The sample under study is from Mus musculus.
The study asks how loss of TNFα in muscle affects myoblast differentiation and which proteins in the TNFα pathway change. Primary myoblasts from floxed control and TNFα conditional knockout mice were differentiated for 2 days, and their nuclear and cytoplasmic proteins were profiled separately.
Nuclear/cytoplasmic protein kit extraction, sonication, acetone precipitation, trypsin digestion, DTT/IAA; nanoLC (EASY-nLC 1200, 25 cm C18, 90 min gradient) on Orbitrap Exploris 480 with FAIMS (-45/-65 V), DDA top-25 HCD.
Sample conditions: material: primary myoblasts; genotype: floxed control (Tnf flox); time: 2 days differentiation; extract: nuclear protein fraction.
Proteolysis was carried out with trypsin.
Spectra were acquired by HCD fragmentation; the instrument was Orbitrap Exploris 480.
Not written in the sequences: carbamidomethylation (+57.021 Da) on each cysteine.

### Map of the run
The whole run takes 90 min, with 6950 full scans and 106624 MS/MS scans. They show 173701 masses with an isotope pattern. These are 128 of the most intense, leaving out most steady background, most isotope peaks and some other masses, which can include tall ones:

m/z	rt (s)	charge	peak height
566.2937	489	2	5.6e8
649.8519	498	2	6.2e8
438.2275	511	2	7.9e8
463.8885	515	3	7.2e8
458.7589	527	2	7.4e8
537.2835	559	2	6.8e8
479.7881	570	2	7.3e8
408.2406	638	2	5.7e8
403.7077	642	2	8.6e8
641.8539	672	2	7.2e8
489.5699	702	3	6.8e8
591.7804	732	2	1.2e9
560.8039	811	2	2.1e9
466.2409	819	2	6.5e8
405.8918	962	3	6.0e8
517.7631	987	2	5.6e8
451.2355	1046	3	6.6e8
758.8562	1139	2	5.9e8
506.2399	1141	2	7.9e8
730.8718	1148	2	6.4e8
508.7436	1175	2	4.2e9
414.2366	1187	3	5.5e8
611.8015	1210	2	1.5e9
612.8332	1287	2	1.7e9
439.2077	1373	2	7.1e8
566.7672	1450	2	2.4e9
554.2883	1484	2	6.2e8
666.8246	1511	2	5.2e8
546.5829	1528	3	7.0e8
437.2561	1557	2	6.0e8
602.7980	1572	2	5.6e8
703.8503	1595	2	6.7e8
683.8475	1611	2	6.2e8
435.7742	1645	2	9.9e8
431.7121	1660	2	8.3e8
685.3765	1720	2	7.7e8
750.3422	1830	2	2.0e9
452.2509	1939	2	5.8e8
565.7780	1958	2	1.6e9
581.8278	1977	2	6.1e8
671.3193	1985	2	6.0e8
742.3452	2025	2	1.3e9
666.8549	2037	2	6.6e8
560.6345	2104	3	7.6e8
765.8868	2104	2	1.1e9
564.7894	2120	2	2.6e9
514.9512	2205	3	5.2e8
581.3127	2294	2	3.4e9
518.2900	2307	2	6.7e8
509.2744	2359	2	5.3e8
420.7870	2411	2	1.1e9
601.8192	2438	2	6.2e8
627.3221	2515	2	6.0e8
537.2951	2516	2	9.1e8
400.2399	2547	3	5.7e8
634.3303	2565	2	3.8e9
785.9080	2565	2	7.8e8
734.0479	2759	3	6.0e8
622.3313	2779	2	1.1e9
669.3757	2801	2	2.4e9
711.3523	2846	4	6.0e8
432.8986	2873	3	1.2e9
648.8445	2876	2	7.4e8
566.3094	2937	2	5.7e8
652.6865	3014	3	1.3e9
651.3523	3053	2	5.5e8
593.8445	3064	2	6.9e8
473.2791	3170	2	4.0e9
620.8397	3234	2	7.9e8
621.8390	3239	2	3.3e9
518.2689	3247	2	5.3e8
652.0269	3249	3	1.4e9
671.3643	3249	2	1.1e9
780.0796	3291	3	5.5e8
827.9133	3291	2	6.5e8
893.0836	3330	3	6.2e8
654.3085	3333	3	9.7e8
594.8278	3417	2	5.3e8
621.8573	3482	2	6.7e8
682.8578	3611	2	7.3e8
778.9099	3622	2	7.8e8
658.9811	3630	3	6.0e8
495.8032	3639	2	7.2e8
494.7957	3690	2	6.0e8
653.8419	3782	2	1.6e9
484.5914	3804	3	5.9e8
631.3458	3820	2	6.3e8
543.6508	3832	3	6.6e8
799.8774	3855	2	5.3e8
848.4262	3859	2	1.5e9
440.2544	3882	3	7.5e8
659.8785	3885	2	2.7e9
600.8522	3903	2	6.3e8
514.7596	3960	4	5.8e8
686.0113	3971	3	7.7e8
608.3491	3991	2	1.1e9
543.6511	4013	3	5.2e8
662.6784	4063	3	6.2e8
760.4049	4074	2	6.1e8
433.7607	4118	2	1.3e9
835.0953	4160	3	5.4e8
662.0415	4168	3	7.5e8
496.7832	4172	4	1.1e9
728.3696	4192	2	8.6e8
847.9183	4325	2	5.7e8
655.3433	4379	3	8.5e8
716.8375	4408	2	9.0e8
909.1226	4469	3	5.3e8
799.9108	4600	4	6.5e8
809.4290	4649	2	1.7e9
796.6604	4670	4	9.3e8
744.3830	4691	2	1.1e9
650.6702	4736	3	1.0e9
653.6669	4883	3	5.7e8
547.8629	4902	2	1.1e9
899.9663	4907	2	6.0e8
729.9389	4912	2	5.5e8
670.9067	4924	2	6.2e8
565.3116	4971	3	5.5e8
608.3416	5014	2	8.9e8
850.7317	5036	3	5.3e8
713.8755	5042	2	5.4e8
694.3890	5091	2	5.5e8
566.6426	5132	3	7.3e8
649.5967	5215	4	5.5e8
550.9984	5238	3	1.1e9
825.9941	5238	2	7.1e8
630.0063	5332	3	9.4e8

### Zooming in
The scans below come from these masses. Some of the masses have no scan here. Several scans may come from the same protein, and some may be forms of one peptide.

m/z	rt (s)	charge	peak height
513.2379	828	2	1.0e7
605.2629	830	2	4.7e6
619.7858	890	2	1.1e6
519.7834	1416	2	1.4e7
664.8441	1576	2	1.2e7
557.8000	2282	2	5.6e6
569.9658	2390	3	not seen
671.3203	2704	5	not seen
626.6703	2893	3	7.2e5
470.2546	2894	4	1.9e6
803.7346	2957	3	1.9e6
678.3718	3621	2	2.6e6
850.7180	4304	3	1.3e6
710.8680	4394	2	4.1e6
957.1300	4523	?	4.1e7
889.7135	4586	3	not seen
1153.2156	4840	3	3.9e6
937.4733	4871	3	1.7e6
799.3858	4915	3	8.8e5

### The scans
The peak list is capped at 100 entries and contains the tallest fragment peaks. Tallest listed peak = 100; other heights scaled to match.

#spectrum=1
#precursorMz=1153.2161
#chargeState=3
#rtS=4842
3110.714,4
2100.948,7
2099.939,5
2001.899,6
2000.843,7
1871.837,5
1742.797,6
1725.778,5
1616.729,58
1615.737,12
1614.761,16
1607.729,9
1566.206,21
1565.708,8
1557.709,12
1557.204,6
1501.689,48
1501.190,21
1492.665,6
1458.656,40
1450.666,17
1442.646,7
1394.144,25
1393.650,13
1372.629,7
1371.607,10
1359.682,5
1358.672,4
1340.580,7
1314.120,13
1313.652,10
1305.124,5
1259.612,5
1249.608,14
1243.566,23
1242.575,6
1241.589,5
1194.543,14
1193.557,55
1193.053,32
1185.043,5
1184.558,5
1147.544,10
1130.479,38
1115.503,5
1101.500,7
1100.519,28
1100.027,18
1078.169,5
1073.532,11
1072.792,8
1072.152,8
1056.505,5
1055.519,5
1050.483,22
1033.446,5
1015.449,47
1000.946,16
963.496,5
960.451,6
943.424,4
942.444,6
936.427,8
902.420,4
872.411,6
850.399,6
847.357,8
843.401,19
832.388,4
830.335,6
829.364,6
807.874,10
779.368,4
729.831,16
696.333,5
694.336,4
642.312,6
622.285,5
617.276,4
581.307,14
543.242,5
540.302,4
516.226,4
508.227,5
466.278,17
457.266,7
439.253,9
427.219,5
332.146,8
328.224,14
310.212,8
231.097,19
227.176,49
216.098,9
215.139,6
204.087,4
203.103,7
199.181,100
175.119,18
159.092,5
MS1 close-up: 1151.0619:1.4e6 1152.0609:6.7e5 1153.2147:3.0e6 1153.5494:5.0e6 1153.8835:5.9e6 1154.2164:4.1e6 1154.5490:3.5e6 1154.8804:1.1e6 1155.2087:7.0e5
What it could be: {"LITETNCQLWVVEEQGVSQIDGDFDDYKR": 0.99}
From: ATP-binding cassette sub-family F member 1 (Abcf1, Q6P542)
Fragment assignments: 159.09 -> imm(W), 175.12 -> y1, 199.18 -> a2, 203.10 -> int. TE-28, 215.14 -> int. IT, 216.10 -> int. TN, 227.18 -> b2, 231.10 -> int. TE, 310.21 -> b3-18, 328.22 -> b3, 332.15 -> int. TET, 439.25 -> b4-18, 457.27 -> b4, 466.28 -> y3, 508.23 -> y8^2, 516.23 -> int. NCQL, 540.30 -> b5-18, 581.31 -> y4, 622.29 -> y10^2, 696.33 -> y5, 729.83 -> y12^2, 779.37 -> y13^2, 807.87 -> y14^2, 832.39 -> b7, 843.40 -> y6, 936.43 -> y16^2, 942.44 -> b8-18, 943.42 -> b8-17, 960.45 -> b8, 1000.95 -> y17^2, 1015.45 -> y8, 1050.48 -> y18^2, 1055.52 -> b9-18, 1056.51 -> b9-17, 1073.53 -> b9, 1100.03 -> y19^2, 1130.48 -> y9, 1147.54 -> precursor-17^3, 1193.05 -> y20^2, 1193.56 -> y20^2 isotope, 1241.59 -> b10-18, 1242.58 -> b10-17, 1243.57 -> y10, 1249.61 -> y21^2, 1259.61 -> b10, 1305.12 -> y22-17^2, 1358.67 -> b11, 1359.68 -> b11 isotope, 1371.61 -> y11, 1393.65 -> y23^2, 1394.14 -> y23^2 isotope, 1450.67 -> y24^2, 1458.66 -> y12, 1492.67 -> y25-17^2, 1501.19 -> y25^2, 1501.69 -> y25^2 isotope, 1557.20 -> y26-17^2, 1557.71 -> y13, 1565.71 -> y26^2, 1566.21 -> y26^2 isotope, 1607.73 -> y27-17^2, 1725.78 -> y15-17, 1742.80 -> y15, 1871.84 -> y16, 2099.94 -> y18, 2100.95 -> y18 isotope

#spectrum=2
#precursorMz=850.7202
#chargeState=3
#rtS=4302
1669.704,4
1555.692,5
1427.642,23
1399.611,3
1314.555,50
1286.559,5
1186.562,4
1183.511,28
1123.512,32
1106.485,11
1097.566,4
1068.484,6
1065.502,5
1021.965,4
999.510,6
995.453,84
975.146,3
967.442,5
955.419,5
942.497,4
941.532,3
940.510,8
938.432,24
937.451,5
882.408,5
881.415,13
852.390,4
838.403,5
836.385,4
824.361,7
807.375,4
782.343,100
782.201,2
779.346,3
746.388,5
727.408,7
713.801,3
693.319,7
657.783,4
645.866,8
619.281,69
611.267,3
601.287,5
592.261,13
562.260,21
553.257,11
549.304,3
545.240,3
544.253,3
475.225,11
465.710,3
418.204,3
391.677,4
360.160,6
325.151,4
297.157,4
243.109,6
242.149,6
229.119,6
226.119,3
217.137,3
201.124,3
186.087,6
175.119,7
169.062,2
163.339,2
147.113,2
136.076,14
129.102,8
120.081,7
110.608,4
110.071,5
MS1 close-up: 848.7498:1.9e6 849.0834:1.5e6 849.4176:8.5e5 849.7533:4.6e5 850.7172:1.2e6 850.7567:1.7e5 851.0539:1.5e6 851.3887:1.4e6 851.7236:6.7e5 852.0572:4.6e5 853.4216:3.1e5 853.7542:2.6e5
What it could be: {"LDMMPHLETDMIQGGVYGSGGGER": 0.99}
From: A-kinase anchor protein 8-like (Akap8l, Q9R0L7)
Fragment assignments: 110.07 -> imm(H), 136.08 -> imm(Y), 175.12 -> y1, 186.09 -> int. QG, 201.12 -> a2, 229.12 -> b2, 242.15 -> int. IQ, 243.11 -> int. QGG, 360.16 -> b3, 391.68 -> y8^2, 418.20 -> y4, 475.23 -> y5, 544.25 -> y6-18, 545.24 -> y6-17, 553.26 -> y12-18^2, 562.26 -> y6, 592.26 -> b10^2, 619.28 -> y7, 657.78 -> b11^2, 693.32 -> int. PHLETD, 782.34 -> y8, 838.40 -> b7, 881.42 -> y9, 938.43 -> y10, 967.44 -> b8, 995.45 -> y11, 1021.97 -> y20-17^2, 1068.48 -> b9, 1106.49 -> y12-17, 1123.51 -> y12, 1183.51 -> b10, 1286.56 -> a11, 1314.56 -> b11, 1427.64 -> b12, 1555.69 -> b13

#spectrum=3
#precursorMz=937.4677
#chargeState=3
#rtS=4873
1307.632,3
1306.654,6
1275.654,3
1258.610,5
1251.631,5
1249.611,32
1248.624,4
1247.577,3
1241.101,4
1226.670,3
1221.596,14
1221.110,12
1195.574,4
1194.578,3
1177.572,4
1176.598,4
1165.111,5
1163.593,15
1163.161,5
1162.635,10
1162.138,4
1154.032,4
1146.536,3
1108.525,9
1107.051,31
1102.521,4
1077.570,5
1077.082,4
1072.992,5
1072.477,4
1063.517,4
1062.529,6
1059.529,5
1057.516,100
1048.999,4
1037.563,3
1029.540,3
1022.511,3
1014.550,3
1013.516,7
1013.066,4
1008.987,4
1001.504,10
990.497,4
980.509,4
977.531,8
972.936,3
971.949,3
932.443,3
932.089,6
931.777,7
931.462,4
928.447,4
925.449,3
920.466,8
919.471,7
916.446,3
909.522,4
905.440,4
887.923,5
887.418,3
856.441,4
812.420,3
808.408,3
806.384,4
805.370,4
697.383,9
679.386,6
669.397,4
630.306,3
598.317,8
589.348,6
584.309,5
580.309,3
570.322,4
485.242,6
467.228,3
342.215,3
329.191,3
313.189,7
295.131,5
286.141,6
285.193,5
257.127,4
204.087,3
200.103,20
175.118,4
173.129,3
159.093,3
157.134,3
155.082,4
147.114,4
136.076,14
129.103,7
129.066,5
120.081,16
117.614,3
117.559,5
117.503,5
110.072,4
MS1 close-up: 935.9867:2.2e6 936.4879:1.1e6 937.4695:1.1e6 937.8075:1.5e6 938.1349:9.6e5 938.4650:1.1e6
What it could be: {"GAALGDLVPSRPPSFSPCPAEDLFPGR": 0.99}
From: Leucine-rich repeat and calponin homology domain-containing protein 4 (Lrch4, Q921G6)
Fragment assignments: 120.08 -> imm(F), 129.07 -> b2, 155.08 -> int. PG, 175.12 -> y1, 200.10 -> b3, 285.19 -> a4, 286.14 -> int. LGD, 313.19 -> b4, 329.19 -> y3, 467.23 -> b6-18, 485.24 -> b6, 570.32 -> a7, 580.31 -> b7-18, 589.35 -> y5, 598.32 -> b7, 669.40 -> a8, 679.39 -> b8-18, 697.38 -> b8, 887.42 -> y16^2, 887.92 -> y16^2 isotope, 905.44 -> b18^2, 931.46 -> precursor-18^3, 931.78 -> precursor-17^3, 980.51 -> b20-18^2, 1001.50 -> y9, 1008.99 -> y18^2, 1037.56 -> b11, 1049.00 -> y19-17^2, 1057.52 -> y19^2, 1102.52 -> b22-18^2, 1107.05 -> y20^2, 1163.59 -> y21^2, 1221.11 -> y22^2, 1241.10 -> y23-17^2, 1249.61 -> y23^2, 1258.61 -> y11

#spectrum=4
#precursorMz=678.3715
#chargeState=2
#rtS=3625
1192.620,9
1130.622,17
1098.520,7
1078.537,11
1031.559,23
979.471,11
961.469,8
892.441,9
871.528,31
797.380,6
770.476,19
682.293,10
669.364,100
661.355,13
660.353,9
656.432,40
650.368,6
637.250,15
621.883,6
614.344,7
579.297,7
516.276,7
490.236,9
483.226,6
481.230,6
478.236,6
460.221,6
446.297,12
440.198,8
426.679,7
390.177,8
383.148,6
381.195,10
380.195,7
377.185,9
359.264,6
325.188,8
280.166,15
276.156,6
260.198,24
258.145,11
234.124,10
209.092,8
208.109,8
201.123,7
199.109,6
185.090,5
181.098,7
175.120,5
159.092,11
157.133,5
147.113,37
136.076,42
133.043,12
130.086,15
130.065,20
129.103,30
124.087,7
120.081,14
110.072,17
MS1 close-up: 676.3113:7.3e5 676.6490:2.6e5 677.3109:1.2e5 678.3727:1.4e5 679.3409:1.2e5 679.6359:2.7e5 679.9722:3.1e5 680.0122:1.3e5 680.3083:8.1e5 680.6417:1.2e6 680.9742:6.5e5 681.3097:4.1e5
What it could be: {"QPVCTNPLSVLK": 0.99}
From: CTTNBP2 N-terminal-like protein (Cttnbp2nl, Q99LJ0)
Fragment assignments: 129.10 -> y1-18, 130.09 -> y1-17, 133.04 -> imm(C(cam)), 147.11 -> y1, 201.12 -> int. LS, 208.11 -> b2-18, 209.09 -> b2-17, 260.20 -> y2, 325.19 -> b3, 359.26 -> y3, 446.30 -> y4, 516.28 -> y9^2, 614.34 -> y11^2, 656.43 -> y6, 669.36 -> precursor-18^2, 682.29 -> b6-18, 770.48 -> y7, 871.53 -> y8, 892.44 -> b8-18, 979.47 -> b9-18, 1031.56 -> y9, 1078.54 -> b10-18, 1130.62 -> y10, 1192.62 -> b11-17

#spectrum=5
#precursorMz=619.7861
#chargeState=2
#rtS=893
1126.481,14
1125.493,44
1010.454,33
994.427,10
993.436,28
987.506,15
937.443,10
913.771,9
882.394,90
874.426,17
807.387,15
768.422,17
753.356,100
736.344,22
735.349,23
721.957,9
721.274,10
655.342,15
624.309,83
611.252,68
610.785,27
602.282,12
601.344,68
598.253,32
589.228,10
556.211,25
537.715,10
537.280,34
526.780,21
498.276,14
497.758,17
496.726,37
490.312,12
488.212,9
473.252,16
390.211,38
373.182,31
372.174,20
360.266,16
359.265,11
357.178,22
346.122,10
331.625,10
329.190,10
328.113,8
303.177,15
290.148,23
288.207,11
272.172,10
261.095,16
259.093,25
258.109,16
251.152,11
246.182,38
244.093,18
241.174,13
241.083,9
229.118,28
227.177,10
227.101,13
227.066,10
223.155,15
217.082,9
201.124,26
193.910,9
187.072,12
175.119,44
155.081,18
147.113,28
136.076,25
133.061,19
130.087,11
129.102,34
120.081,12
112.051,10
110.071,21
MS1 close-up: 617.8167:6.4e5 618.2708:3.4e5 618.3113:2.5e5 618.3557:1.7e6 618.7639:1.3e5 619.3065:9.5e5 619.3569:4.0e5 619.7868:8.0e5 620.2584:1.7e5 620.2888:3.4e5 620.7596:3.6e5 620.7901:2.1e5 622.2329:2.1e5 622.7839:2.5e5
What it could be: {"LDQEESFSQR": 0.99}
From: Apoptotic protease-activating factor 1 (Apaf1, O88879)
Fragment assignments: 120.08 -> imm(F), 175.12 -> y1, 201.12 -> a2, 217.08 -> int. ES, 229.12 -> b2, 241.08 -> int. EE-18, 244.09 -> int. DQ, 258.11 -> int. QE, 259.09 -> int. EE, 303.18 -> y2, 328.11 -> int. EES-18, 346.12 -> int. EES, 357.18 -> b3, 373.18 -> y3-17, 390.21 -> y3, 496.73 -> y8-18^2, 537.28 -> y4, 610.79 -> precursor-18^2, 624.31 -> y5, 735.35 -> y6-18, 753.36 -> y6, 882.39 -> y7, 993.44 -> y8-17, 1010.45 -> y8, 1125.49 -> y9

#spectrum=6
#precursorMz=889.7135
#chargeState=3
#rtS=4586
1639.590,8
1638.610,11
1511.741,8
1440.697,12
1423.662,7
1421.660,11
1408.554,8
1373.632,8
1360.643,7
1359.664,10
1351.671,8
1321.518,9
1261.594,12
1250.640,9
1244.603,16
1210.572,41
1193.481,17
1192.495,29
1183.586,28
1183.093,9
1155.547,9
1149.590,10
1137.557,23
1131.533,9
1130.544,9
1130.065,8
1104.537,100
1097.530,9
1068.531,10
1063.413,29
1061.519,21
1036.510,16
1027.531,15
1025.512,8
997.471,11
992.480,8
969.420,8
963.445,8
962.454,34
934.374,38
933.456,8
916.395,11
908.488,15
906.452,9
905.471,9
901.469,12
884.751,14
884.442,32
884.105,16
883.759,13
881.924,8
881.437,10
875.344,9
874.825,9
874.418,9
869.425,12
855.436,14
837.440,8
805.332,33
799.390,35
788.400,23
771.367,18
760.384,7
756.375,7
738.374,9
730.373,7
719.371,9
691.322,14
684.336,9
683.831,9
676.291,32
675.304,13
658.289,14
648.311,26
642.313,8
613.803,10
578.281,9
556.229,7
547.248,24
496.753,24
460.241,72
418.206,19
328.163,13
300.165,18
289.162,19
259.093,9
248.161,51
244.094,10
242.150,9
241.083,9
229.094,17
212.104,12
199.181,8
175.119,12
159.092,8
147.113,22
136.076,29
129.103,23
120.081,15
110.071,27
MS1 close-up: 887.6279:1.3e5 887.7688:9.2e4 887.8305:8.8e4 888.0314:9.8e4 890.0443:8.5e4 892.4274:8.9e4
What it could be: {"GGNVFEALIQDDSEEEEEEEENR": 0.99}
From: ATP-binding cassette sub-family F member 1 (Abcf1, Q6P542)
Fragment assignments: 120.08 -> imm(F), 175.12 -> y1, 229.09 -> b3, 289.16 -> y2, 300.17 -> a4, 328.16 -> b4, 418.21 -> y3, 547.25 -> y4, 658.29 -> b7-17, 675.30 -> b7, 676.29 -> y5, 771.37 -> b8-17, 788.40 -> b8, 805.33 -> y6, 874.83 -> y14-18^2, 884.44 -> b9-17, 901.47 -> b9, 934.37 -> y7, 1063.41 -> y8, 1321.52 -> y10, 1408.55 -> y11, 1638.61 -> y13
Likely interfering peptide: AEAHFSLVHYAGTVDYSVSGWLEK, charge 3, m/z 889.44; its peaks: 147.11 -> y1, 719.37 -> y6, 855.44 -> b8, 905.47 -> y8, 1068.53 -> y9, 1440.70 -> y13, 1511.74 -> y14

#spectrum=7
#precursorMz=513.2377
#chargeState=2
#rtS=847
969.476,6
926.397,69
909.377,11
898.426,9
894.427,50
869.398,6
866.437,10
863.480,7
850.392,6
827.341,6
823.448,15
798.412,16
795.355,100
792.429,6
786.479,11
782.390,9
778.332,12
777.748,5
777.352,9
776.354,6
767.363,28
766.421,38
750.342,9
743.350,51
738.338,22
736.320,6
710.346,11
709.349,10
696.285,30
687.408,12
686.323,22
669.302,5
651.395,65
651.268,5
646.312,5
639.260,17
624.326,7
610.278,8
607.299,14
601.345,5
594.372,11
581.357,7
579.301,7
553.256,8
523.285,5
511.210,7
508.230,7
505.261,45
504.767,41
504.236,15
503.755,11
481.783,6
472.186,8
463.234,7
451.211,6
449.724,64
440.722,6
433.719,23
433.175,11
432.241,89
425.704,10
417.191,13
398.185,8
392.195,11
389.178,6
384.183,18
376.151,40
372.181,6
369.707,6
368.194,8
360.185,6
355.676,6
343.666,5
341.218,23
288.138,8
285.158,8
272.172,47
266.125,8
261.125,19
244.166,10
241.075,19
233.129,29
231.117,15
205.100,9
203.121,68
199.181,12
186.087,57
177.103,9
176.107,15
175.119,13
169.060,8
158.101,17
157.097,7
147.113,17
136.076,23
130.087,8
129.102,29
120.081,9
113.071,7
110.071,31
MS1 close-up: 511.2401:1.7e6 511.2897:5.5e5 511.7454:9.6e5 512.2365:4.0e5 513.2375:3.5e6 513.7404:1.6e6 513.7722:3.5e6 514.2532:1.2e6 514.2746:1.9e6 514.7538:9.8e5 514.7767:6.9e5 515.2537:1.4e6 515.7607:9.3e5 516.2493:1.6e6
What it could be: not identified

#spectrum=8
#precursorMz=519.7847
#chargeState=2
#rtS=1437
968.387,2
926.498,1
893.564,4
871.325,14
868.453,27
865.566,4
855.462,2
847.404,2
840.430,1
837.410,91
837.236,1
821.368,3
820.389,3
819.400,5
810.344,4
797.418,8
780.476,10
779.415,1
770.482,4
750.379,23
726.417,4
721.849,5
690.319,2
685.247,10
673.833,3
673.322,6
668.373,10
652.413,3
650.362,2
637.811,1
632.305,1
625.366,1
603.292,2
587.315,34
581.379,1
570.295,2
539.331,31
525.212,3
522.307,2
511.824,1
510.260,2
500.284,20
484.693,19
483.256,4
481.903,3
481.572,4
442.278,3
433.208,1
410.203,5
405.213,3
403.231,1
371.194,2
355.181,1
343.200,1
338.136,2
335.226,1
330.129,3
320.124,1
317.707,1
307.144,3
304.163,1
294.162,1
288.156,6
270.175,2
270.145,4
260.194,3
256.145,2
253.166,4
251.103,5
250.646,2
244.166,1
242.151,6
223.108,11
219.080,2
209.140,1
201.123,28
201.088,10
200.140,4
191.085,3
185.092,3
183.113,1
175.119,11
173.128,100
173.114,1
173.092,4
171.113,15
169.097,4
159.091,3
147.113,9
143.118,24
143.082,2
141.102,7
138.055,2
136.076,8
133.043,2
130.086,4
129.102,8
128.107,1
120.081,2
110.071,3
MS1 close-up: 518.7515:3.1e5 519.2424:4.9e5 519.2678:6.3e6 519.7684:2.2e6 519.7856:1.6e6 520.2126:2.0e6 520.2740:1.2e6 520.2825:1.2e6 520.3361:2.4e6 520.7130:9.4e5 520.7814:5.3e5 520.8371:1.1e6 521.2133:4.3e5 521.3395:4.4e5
What it could be: {"AVAEEPPGLR": 0.99}
From: ATP-binding cassette sub-family F member 1 (Abcf1, Q6P542)
Fragment assignments: 143.12 -> a2, 171.11 -> b2, 175.12 -> y1, 242.15 -> b3, 343.20 -> a4, 371.19 -> b4, 442.28 -> y4, 522.31 -> y5-17, 539.33 -> y5, 650.36 -> y6-18, 668.37 -> y6, 797.42 -> y7, 868.45 -> y8

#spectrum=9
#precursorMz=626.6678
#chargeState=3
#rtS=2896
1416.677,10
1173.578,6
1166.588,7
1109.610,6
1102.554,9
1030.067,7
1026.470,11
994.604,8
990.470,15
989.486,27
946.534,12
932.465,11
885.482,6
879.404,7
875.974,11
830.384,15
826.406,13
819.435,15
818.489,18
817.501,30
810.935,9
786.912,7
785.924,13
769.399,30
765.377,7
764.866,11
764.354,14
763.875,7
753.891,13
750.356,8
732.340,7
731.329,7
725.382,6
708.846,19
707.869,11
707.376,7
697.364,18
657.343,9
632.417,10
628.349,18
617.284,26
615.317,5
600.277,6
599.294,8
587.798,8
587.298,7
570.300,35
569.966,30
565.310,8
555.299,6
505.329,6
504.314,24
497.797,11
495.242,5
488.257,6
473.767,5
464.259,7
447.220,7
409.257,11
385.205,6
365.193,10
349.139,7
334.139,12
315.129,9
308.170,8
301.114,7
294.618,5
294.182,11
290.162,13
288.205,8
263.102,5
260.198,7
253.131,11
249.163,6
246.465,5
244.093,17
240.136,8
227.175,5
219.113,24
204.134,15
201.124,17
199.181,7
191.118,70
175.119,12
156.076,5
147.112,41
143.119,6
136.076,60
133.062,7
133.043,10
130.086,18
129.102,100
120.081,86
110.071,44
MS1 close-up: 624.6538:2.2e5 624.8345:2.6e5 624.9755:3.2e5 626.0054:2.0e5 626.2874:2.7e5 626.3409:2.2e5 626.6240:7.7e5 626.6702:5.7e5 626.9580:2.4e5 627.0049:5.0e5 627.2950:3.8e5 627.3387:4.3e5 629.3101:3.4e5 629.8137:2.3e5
What it could be: {"GLHGVTFGYEGQKPLFK": 0.99}
From: ATP-binding cassette sub-family F member 1 (Abcf1, Q6P542)
Fragment assignments: 110.07 -> imm(H), 120.08 -> imm(F), 129.10 -> y1-18, 130.09 -> y1-17, 136.08 -> imm(Y), 143.12 -> a2, 147.11 -> y1, 204.13 -> y3^2, 290.16 -> b3-18, 294.18 -> y2, 308.17 -> b3, 315.13 -> int. EGQ, 365.19 -> b4, 385.21 -> b8^2, 409.26 -> y7^2, 464.26 -> b5, 473.77 -> y8^2, 504.31 -> y4, 555.30 -> y9^2, 565.31 -> b6, 569.97 -> y15^3, 570.30 -> y15^3 isotope, 632.42 -> y5, 657.34 -> y11^2, 707.87 -> y12^2, 769.40 -> b8, 785.92 -> y14^2, 817.50 -> y7, 932.47 -> b9, 946.53 -> y8, 1109.61 -> y9

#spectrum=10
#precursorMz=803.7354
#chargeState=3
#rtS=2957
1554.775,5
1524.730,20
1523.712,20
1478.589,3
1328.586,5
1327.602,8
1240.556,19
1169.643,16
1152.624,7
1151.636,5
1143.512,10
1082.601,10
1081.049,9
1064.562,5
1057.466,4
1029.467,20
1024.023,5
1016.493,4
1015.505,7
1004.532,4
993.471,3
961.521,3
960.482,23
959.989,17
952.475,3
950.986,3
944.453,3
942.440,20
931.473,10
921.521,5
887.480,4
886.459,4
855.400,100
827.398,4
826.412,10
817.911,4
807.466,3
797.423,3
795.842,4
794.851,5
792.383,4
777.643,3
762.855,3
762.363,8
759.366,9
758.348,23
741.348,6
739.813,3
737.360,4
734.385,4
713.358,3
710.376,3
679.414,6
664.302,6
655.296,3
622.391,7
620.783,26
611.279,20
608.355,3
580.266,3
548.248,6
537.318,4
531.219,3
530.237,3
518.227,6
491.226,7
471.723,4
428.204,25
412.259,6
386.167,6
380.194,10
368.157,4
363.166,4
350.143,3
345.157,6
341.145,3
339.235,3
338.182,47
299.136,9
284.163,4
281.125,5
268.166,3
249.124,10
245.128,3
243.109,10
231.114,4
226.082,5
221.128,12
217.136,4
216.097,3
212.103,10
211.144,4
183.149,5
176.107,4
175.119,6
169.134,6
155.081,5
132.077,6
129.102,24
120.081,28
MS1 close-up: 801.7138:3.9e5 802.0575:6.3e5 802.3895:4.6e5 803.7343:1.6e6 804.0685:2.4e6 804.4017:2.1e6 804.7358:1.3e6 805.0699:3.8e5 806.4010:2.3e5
What it could be: {"FTNQGPIKPVSPNSSPFGTDYR": 0.99}
From: CTTNBP2 N-terminal-like protein (Cttnbp2nl, Q99LJ0)
Fragment assignments: 120.08 -> imm(F), 155.08 -> int. GP, 175.12 -> y1, 183.15 -> int. PI-28, 211.14 -> int. PI, 212.10 -> int. PN, 216.10 -> int. TN, 217.14 -> int. PF-28, 221.13 -> a2, 231.11 -> b2-18, 243.11 -> int. NQ, 245.13 -> int. PF, 249.12 -> b2, 268.17 -> int. GPI, 281.13 -> int. SPN-18, 284.16 -> int. PVS, 299.14 -> int. SPN, 338.18 -> y2, 345.16 -> b3-18, 363.17 -> b3, 386.17 -> int. SPNS, 412.26 -> int. KPVS, 428.20 -> y7^2, 471.72 -> y8^2, 491.23 -> b4, 518.23 -> int. PFGTD, 530.24 -> b5-18, 531.22 -> b5-17, 548.25 -> b5, 611.28 -> y5, 620.78 -> y11^2, 622.39 -> int. PIKPVS, 655.30 -> y12-18^2, 664.30 -> y12^2, 734.39 -> b14^2, 741.35 -> b7-17, 758.35 -> y6, 762.36 -> y14^2, 817.91 -> b16-17^2, 855.40 -> y7, 931.47 -> y17^2, 942.44 -> y8, 950.99 -> y18-18^2, 959.99 -> y18^2, 1015.51 -> y19-17^2, 1024.02 -> y19^2, 1029.47 -> y9, 1081.05 -> y20^2, 1082.60 -> b10, 1143.51 -> y10, 1151.64 -> b11-18, 1152.62 -> b11-17, 1169.64 -> b11, 1240.56 -> y11, 1327.60 -> y12, 1523.71 -> y14, 1554.78 -> b15

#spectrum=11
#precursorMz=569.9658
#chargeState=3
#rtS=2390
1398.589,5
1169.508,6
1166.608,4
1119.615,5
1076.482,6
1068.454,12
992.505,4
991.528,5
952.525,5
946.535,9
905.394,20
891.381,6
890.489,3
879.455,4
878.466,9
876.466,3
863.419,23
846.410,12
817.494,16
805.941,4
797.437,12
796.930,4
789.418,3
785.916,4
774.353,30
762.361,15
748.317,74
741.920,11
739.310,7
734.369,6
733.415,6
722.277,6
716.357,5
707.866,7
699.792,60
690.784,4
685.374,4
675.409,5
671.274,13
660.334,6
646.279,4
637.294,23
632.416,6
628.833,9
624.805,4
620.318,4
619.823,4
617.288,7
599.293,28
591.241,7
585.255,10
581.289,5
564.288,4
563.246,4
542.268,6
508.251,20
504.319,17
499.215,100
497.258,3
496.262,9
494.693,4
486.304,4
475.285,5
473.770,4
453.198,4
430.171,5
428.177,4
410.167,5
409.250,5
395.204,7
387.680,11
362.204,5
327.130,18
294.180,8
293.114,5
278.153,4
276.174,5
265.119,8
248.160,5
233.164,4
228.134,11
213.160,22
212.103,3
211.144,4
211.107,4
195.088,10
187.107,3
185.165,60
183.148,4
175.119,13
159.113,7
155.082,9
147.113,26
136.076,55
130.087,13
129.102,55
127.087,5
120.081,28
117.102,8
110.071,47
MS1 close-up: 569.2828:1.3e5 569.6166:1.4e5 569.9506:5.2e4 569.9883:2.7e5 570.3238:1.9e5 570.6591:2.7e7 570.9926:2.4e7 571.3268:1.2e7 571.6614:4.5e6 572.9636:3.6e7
Relative to scan 9, this peptide measures about 170.11 Da lighter. Shared peaks include scan 9's y2, y4, y5, y7, y7^2, y8, y8^2 and y14^2. Moved by the same mass: scan 9's b4 to 195.09 (b2 here), b6 to 395.20 (b4 here), b8 to 599.29 (b6 here), b9 to 762.36 (b7 here).
What it could be: {"HGVTFGYEGQKPLFK": 0.99}
From: ATP-binding cassette sub-family F member 1 (Abcf1, Q6P542)
Fragment assignments: 110.07 -> imm(H), 120.08 -> imm(F), 129.10 -> y1-18, 130.09 -> y1-17, 136.08 -> imm(Y), 147.11 -> y1, 195.09 -> b2, 294.18 -> y2, 395.20 -> b4, 409.25 -> y7^2, 473.77 -> y8^2, 504.32 -> y4, 542.27 -> b5, 564.29 -> precursor-17^3, 581.29 -> b6-18, 599.29 -> b6, 632.42 -> y5, 707.87 -> b13^2, 762.36 -> b7, 785.92 -> y14^2, 817.49 -> y7, 946.54 -> y8, 1076.48 -> b10, 1166.61 -> y10

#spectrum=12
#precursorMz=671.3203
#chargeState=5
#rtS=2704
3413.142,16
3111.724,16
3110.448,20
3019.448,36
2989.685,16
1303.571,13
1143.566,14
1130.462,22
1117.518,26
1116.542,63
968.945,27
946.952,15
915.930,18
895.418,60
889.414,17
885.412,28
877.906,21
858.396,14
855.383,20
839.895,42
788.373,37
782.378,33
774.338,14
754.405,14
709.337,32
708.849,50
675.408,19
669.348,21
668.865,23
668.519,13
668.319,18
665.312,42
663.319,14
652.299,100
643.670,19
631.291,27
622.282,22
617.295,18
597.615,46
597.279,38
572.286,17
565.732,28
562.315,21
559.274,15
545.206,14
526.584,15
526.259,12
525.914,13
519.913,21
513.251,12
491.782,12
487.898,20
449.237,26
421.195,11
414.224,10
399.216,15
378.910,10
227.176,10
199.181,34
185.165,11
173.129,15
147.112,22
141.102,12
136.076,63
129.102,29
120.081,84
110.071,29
What it could be: {"APSHIYSGHSSHVTNVDFLCEDSHLISTGGK": 0.90}
From: Echinoderm microtubule-associated protein-like 1 (Eml1, Q05BC3)
Fragment assignments: 110.07 -> imm(H), 120.08 -> imm(F), 129.10 -> y1-18, 136.08 -> imm(Y), 141.10 -> a2, 147.11 -> y1, 199.18 -> int. LI-28, 227.18 -> int. LI, 421.20 -> b12^3, 449.24 -> y5, 487.90 -> b14^3, 525.91 -> b15^3, 562.32 -> y6, 572.29 -> y11^2, 597.28 -> b17^3, 597.62 -> b17^3 isotope, 622.28 -> b12-18^2, 631.29 -> b12^2, 652.30 -> y12^2, 669.35 -> b6, 675.41 -> y7, 708.85 -> y13^2, 782.38 -> y14^2, 788.37 -> b15^2, 839.90 -> y15^2, 889.41 -> y16^2, 895.42 -> b17^2, 968.95 -> b18^2, 1143.57 -> y11, 1303.57 -> y12

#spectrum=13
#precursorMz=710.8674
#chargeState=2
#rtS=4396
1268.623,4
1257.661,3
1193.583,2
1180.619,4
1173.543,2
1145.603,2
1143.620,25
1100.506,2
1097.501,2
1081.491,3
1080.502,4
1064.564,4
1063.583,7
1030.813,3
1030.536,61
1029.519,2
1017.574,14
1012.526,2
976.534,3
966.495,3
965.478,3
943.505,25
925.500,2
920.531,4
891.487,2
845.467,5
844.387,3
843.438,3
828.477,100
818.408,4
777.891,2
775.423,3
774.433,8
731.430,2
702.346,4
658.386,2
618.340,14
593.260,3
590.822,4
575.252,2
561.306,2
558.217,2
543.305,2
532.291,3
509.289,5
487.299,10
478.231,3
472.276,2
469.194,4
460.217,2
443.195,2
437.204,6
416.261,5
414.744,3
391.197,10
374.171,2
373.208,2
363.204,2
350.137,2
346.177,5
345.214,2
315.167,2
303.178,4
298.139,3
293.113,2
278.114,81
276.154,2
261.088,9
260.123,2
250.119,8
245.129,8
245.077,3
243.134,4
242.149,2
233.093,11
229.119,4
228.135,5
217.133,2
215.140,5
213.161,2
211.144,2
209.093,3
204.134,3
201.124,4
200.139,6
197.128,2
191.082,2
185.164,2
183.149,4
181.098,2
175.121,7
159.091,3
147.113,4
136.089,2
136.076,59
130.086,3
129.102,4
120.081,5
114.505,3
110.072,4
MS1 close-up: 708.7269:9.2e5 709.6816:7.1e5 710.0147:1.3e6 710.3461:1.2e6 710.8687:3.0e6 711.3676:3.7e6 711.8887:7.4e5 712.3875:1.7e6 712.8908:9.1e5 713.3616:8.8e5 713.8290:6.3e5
What it could be: {"YNISDPLMALQR": 0.99}
From: CTTNBP2 N-terminal-like protein (Cttnbp2nl, Q99LJ0)
Fragment assignments: 136.08 -> imm(Y), 175.12 -> y1, 183.15 -> int. PL-28, 200.14 -> int. NI-28, 201.12 -> int. IS, 211.14 -> int. PL, 228.14 -> int. NI, 242.15 -> int. LQ, 250.12 -> a2, 261.09 -> b2-17, 278.11 -> b2, 303.18 -> y2, 315.17 -> int. NIS, 363.20 -> a3, 374.17 -> b3-17, 391.20 -> b3, 414.74 -> y7^2, 416.26 -> y3, 460.22 -> b4-18, 478.23 -> b4, 487.30 -> y4, 575.25 -> b5-18, 593.26 -> b5, 618.34 -> y5, 731.43 -> y6, 828.48 -> y7, 925.50 -> y8-18, 943.51 -> y8, 1012.53 -> y9-18, 1030.54 -> y9, 1143.62 -> y10, 1257.66 -> y11

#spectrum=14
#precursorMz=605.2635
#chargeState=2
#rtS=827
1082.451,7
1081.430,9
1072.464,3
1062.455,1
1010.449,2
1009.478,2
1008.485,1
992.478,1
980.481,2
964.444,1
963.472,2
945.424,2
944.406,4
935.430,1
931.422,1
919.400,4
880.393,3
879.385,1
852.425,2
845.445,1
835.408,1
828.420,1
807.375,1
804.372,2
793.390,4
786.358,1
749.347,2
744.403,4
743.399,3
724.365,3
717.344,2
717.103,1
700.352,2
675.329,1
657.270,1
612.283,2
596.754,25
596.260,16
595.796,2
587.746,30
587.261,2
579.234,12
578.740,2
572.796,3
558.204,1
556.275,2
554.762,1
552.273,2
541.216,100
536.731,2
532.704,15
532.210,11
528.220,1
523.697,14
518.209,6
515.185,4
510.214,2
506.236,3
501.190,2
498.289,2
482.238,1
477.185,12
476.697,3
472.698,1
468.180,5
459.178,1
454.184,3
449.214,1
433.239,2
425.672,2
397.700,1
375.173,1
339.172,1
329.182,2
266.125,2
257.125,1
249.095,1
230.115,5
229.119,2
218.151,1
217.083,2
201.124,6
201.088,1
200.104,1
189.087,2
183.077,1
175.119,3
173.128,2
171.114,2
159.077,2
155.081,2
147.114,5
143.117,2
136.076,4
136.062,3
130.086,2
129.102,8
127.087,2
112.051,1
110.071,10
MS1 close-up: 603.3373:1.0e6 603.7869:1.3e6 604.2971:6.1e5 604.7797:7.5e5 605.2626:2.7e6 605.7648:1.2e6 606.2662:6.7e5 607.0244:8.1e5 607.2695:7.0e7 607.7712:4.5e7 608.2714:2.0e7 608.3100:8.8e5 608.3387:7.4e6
What it could be: not identified

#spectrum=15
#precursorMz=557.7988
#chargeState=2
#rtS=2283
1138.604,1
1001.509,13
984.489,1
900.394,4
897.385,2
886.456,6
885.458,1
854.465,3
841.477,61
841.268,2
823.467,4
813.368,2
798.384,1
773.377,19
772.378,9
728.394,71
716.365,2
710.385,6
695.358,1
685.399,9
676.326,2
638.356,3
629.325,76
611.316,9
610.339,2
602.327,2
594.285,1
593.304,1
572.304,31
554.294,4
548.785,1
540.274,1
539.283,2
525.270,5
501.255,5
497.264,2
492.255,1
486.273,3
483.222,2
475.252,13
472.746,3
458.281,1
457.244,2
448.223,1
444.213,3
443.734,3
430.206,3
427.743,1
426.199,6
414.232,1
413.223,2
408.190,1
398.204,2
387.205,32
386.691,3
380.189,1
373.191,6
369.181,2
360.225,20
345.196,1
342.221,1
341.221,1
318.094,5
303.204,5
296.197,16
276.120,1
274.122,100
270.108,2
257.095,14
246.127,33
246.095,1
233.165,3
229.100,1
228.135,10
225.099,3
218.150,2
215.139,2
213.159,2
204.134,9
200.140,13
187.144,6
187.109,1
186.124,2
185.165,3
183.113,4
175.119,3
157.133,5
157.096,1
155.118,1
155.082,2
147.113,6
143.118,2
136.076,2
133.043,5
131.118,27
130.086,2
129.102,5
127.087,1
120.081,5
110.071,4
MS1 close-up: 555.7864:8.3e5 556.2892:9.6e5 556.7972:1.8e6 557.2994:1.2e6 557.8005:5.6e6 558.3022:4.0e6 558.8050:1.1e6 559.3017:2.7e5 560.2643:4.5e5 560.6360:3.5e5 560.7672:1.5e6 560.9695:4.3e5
What it could be: {"ICIVGPN(+0.98)GVGK": 0.99}
From: ATP-binding cassette sub-family F member 1 (Abcf1, Q6P542)
Fragment assignments: 127.09 -> int. GP-28, 129.10 -> y1-18, 130.09 -> y1-17, 133.04 -> imm(C(cam)), 147.11 -> y1, 155.08 -> int. GP, 157.10 -> int. VG, 185.17 -> int. IV-28, 186.12 -> y2-18, 187.11 -> y2-17, 204.13 -> y2, 213.16 -> int. IV, 246.13 -> a2, 270.11 -> int. GPN(+0.98), 274.12 -> b2, 303.20 -> y3, 360.23 -> y4, 373.19 -> int. CIV, 387.21 -> b3, 426.20 -> int. PN(+0.98)GVG, 458.28 -> a4, 475.25 -> y5, 486.27 -> b4, 501.26 -> y10^2, 572.30 -> y6, 629.33 -> y7, 728.39 -> y8, 841.48 -> y9, 984.49 -> y10-17, 1001.51 -> y10

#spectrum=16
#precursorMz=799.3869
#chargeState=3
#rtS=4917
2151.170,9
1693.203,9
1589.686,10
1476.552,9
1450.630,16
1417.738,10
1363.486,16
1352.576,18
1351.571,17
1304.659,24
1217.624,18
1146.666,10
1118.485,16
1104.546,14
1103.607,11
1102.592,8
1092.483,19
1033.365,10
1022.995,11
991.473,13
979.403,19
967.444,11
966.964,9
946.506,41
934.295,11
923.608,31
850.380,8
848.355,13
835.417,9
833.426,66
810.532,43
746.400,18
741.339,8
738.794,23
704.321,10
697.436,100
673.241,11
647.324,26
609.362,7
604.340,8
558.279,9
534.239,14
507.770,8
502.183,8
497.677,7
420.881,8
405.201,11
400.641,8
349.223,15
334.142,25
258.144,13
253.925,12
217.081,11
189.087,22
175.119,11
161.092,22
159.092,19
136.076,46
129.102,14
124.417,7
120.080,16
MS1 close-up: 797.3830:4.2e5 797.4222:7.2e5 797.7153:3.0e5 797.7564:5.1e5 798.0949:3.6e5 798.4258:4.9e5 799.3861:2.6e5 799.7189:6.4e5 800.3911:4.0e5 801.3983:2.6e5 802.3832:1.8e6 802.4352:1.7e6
What it could be: {"TSYIMDHMISN(+0.98)GVLSVIEEEK": 0.99}
From: Apoptotic protease-activating factor 1 (Apaf1, O88879)
Fragment assignments: 129.10 -> y1-18, 136.08 -> imm(Y), 161.09 -> a2, 189.09 -> b2, 258.14 -> y2-18, 334.14 -> b3-18, 405.20 -> y3, 534.24 -> y4, 647.32 -> y5, 746.40 -> y6, 833.43 -> y7, 848.36 -> b7, 946.51 -> y8, 979.40 -> b8, 1023.00 -> y18^2, 1092.48 -> b9, 1102.59 -> y10, 1104.55 -> y19^2, 1217.62 -> y11, 1304.66 -> y12, 1351.57 -> b12, 1352.58 -> b12 isotope, 1417.74 -> y13, 1450.63 -> b13

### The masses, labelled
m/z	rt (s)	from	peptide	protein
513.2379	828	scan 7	unknown	-
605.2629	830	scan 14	unknown	-
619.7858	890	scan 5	LDQEESFSQR	Apaf1
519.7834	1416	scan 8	AVAEEPPGLR	Abcf1
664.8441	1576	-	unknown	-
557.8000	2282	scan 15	ICIVGPN(+0.98)GVGK	Abcf1
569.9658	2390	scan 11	HGVTFGYEGQKPLFK	Abcf1
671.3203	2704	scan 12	APSHIYSGHSSHVTNVDFLCEDSHLISTGGK	Eml1
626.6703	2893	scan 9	GLHGVTFGYEGQKPLFK	Abcf1
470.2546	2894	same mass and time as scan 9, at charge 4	GLHGVTFGYEGQKPLFK	Abcf1
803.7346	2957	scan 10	FTNQGPIKPVSPNSSPFGTDYR	Cttnbp2nl
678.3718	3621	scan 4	QPVCTNPLSVLK	Cttnbp2nl
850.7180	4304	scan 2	LDMMPHLETDMIQGGVYGSGGGER	Akap8l
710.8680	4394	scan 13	YNISDPLMALQR	Cttnbp2nl
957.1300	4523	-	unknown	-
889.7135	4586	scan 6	GGNVFEALIQDDSEEEEEEEENR	Abcf1
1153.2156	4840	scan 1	LITETNCQLWVVEEQGVSQIDGDFDDYKR	Abcf1
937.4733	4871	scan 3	GAALGDLVPSRPPSFSPCPAEDLFPGR	Lrch4
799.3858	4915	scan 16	TSYIMDHMISN(+0.98)GVLSVIEEEK	Apaf1

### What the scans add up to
- Scans 1, 6, 8, 9, 11 and 15: 6 peptides of ATP-binding cassette sub-family F member 1 (Abcf1, Q6P542). These scans cover residues 126-148, 163-172, 618-634, 646-656 and 793-821 of its 837 residues.
- Scans 4, 10 and 13: 3 peptides of CTTNBP2 N-terminal-like protein (Cttnbp2nl, Q99LJ0). These scans cover residues 48-59, 73-84 and 512-533 of its 638 residues.
- Scans 5 and 16: 2 peptides of Apoptotic protease-activating factor 1 (Apaf1, O88879). These scans cover residues 22-42 and 206-215 of its 1249 residues.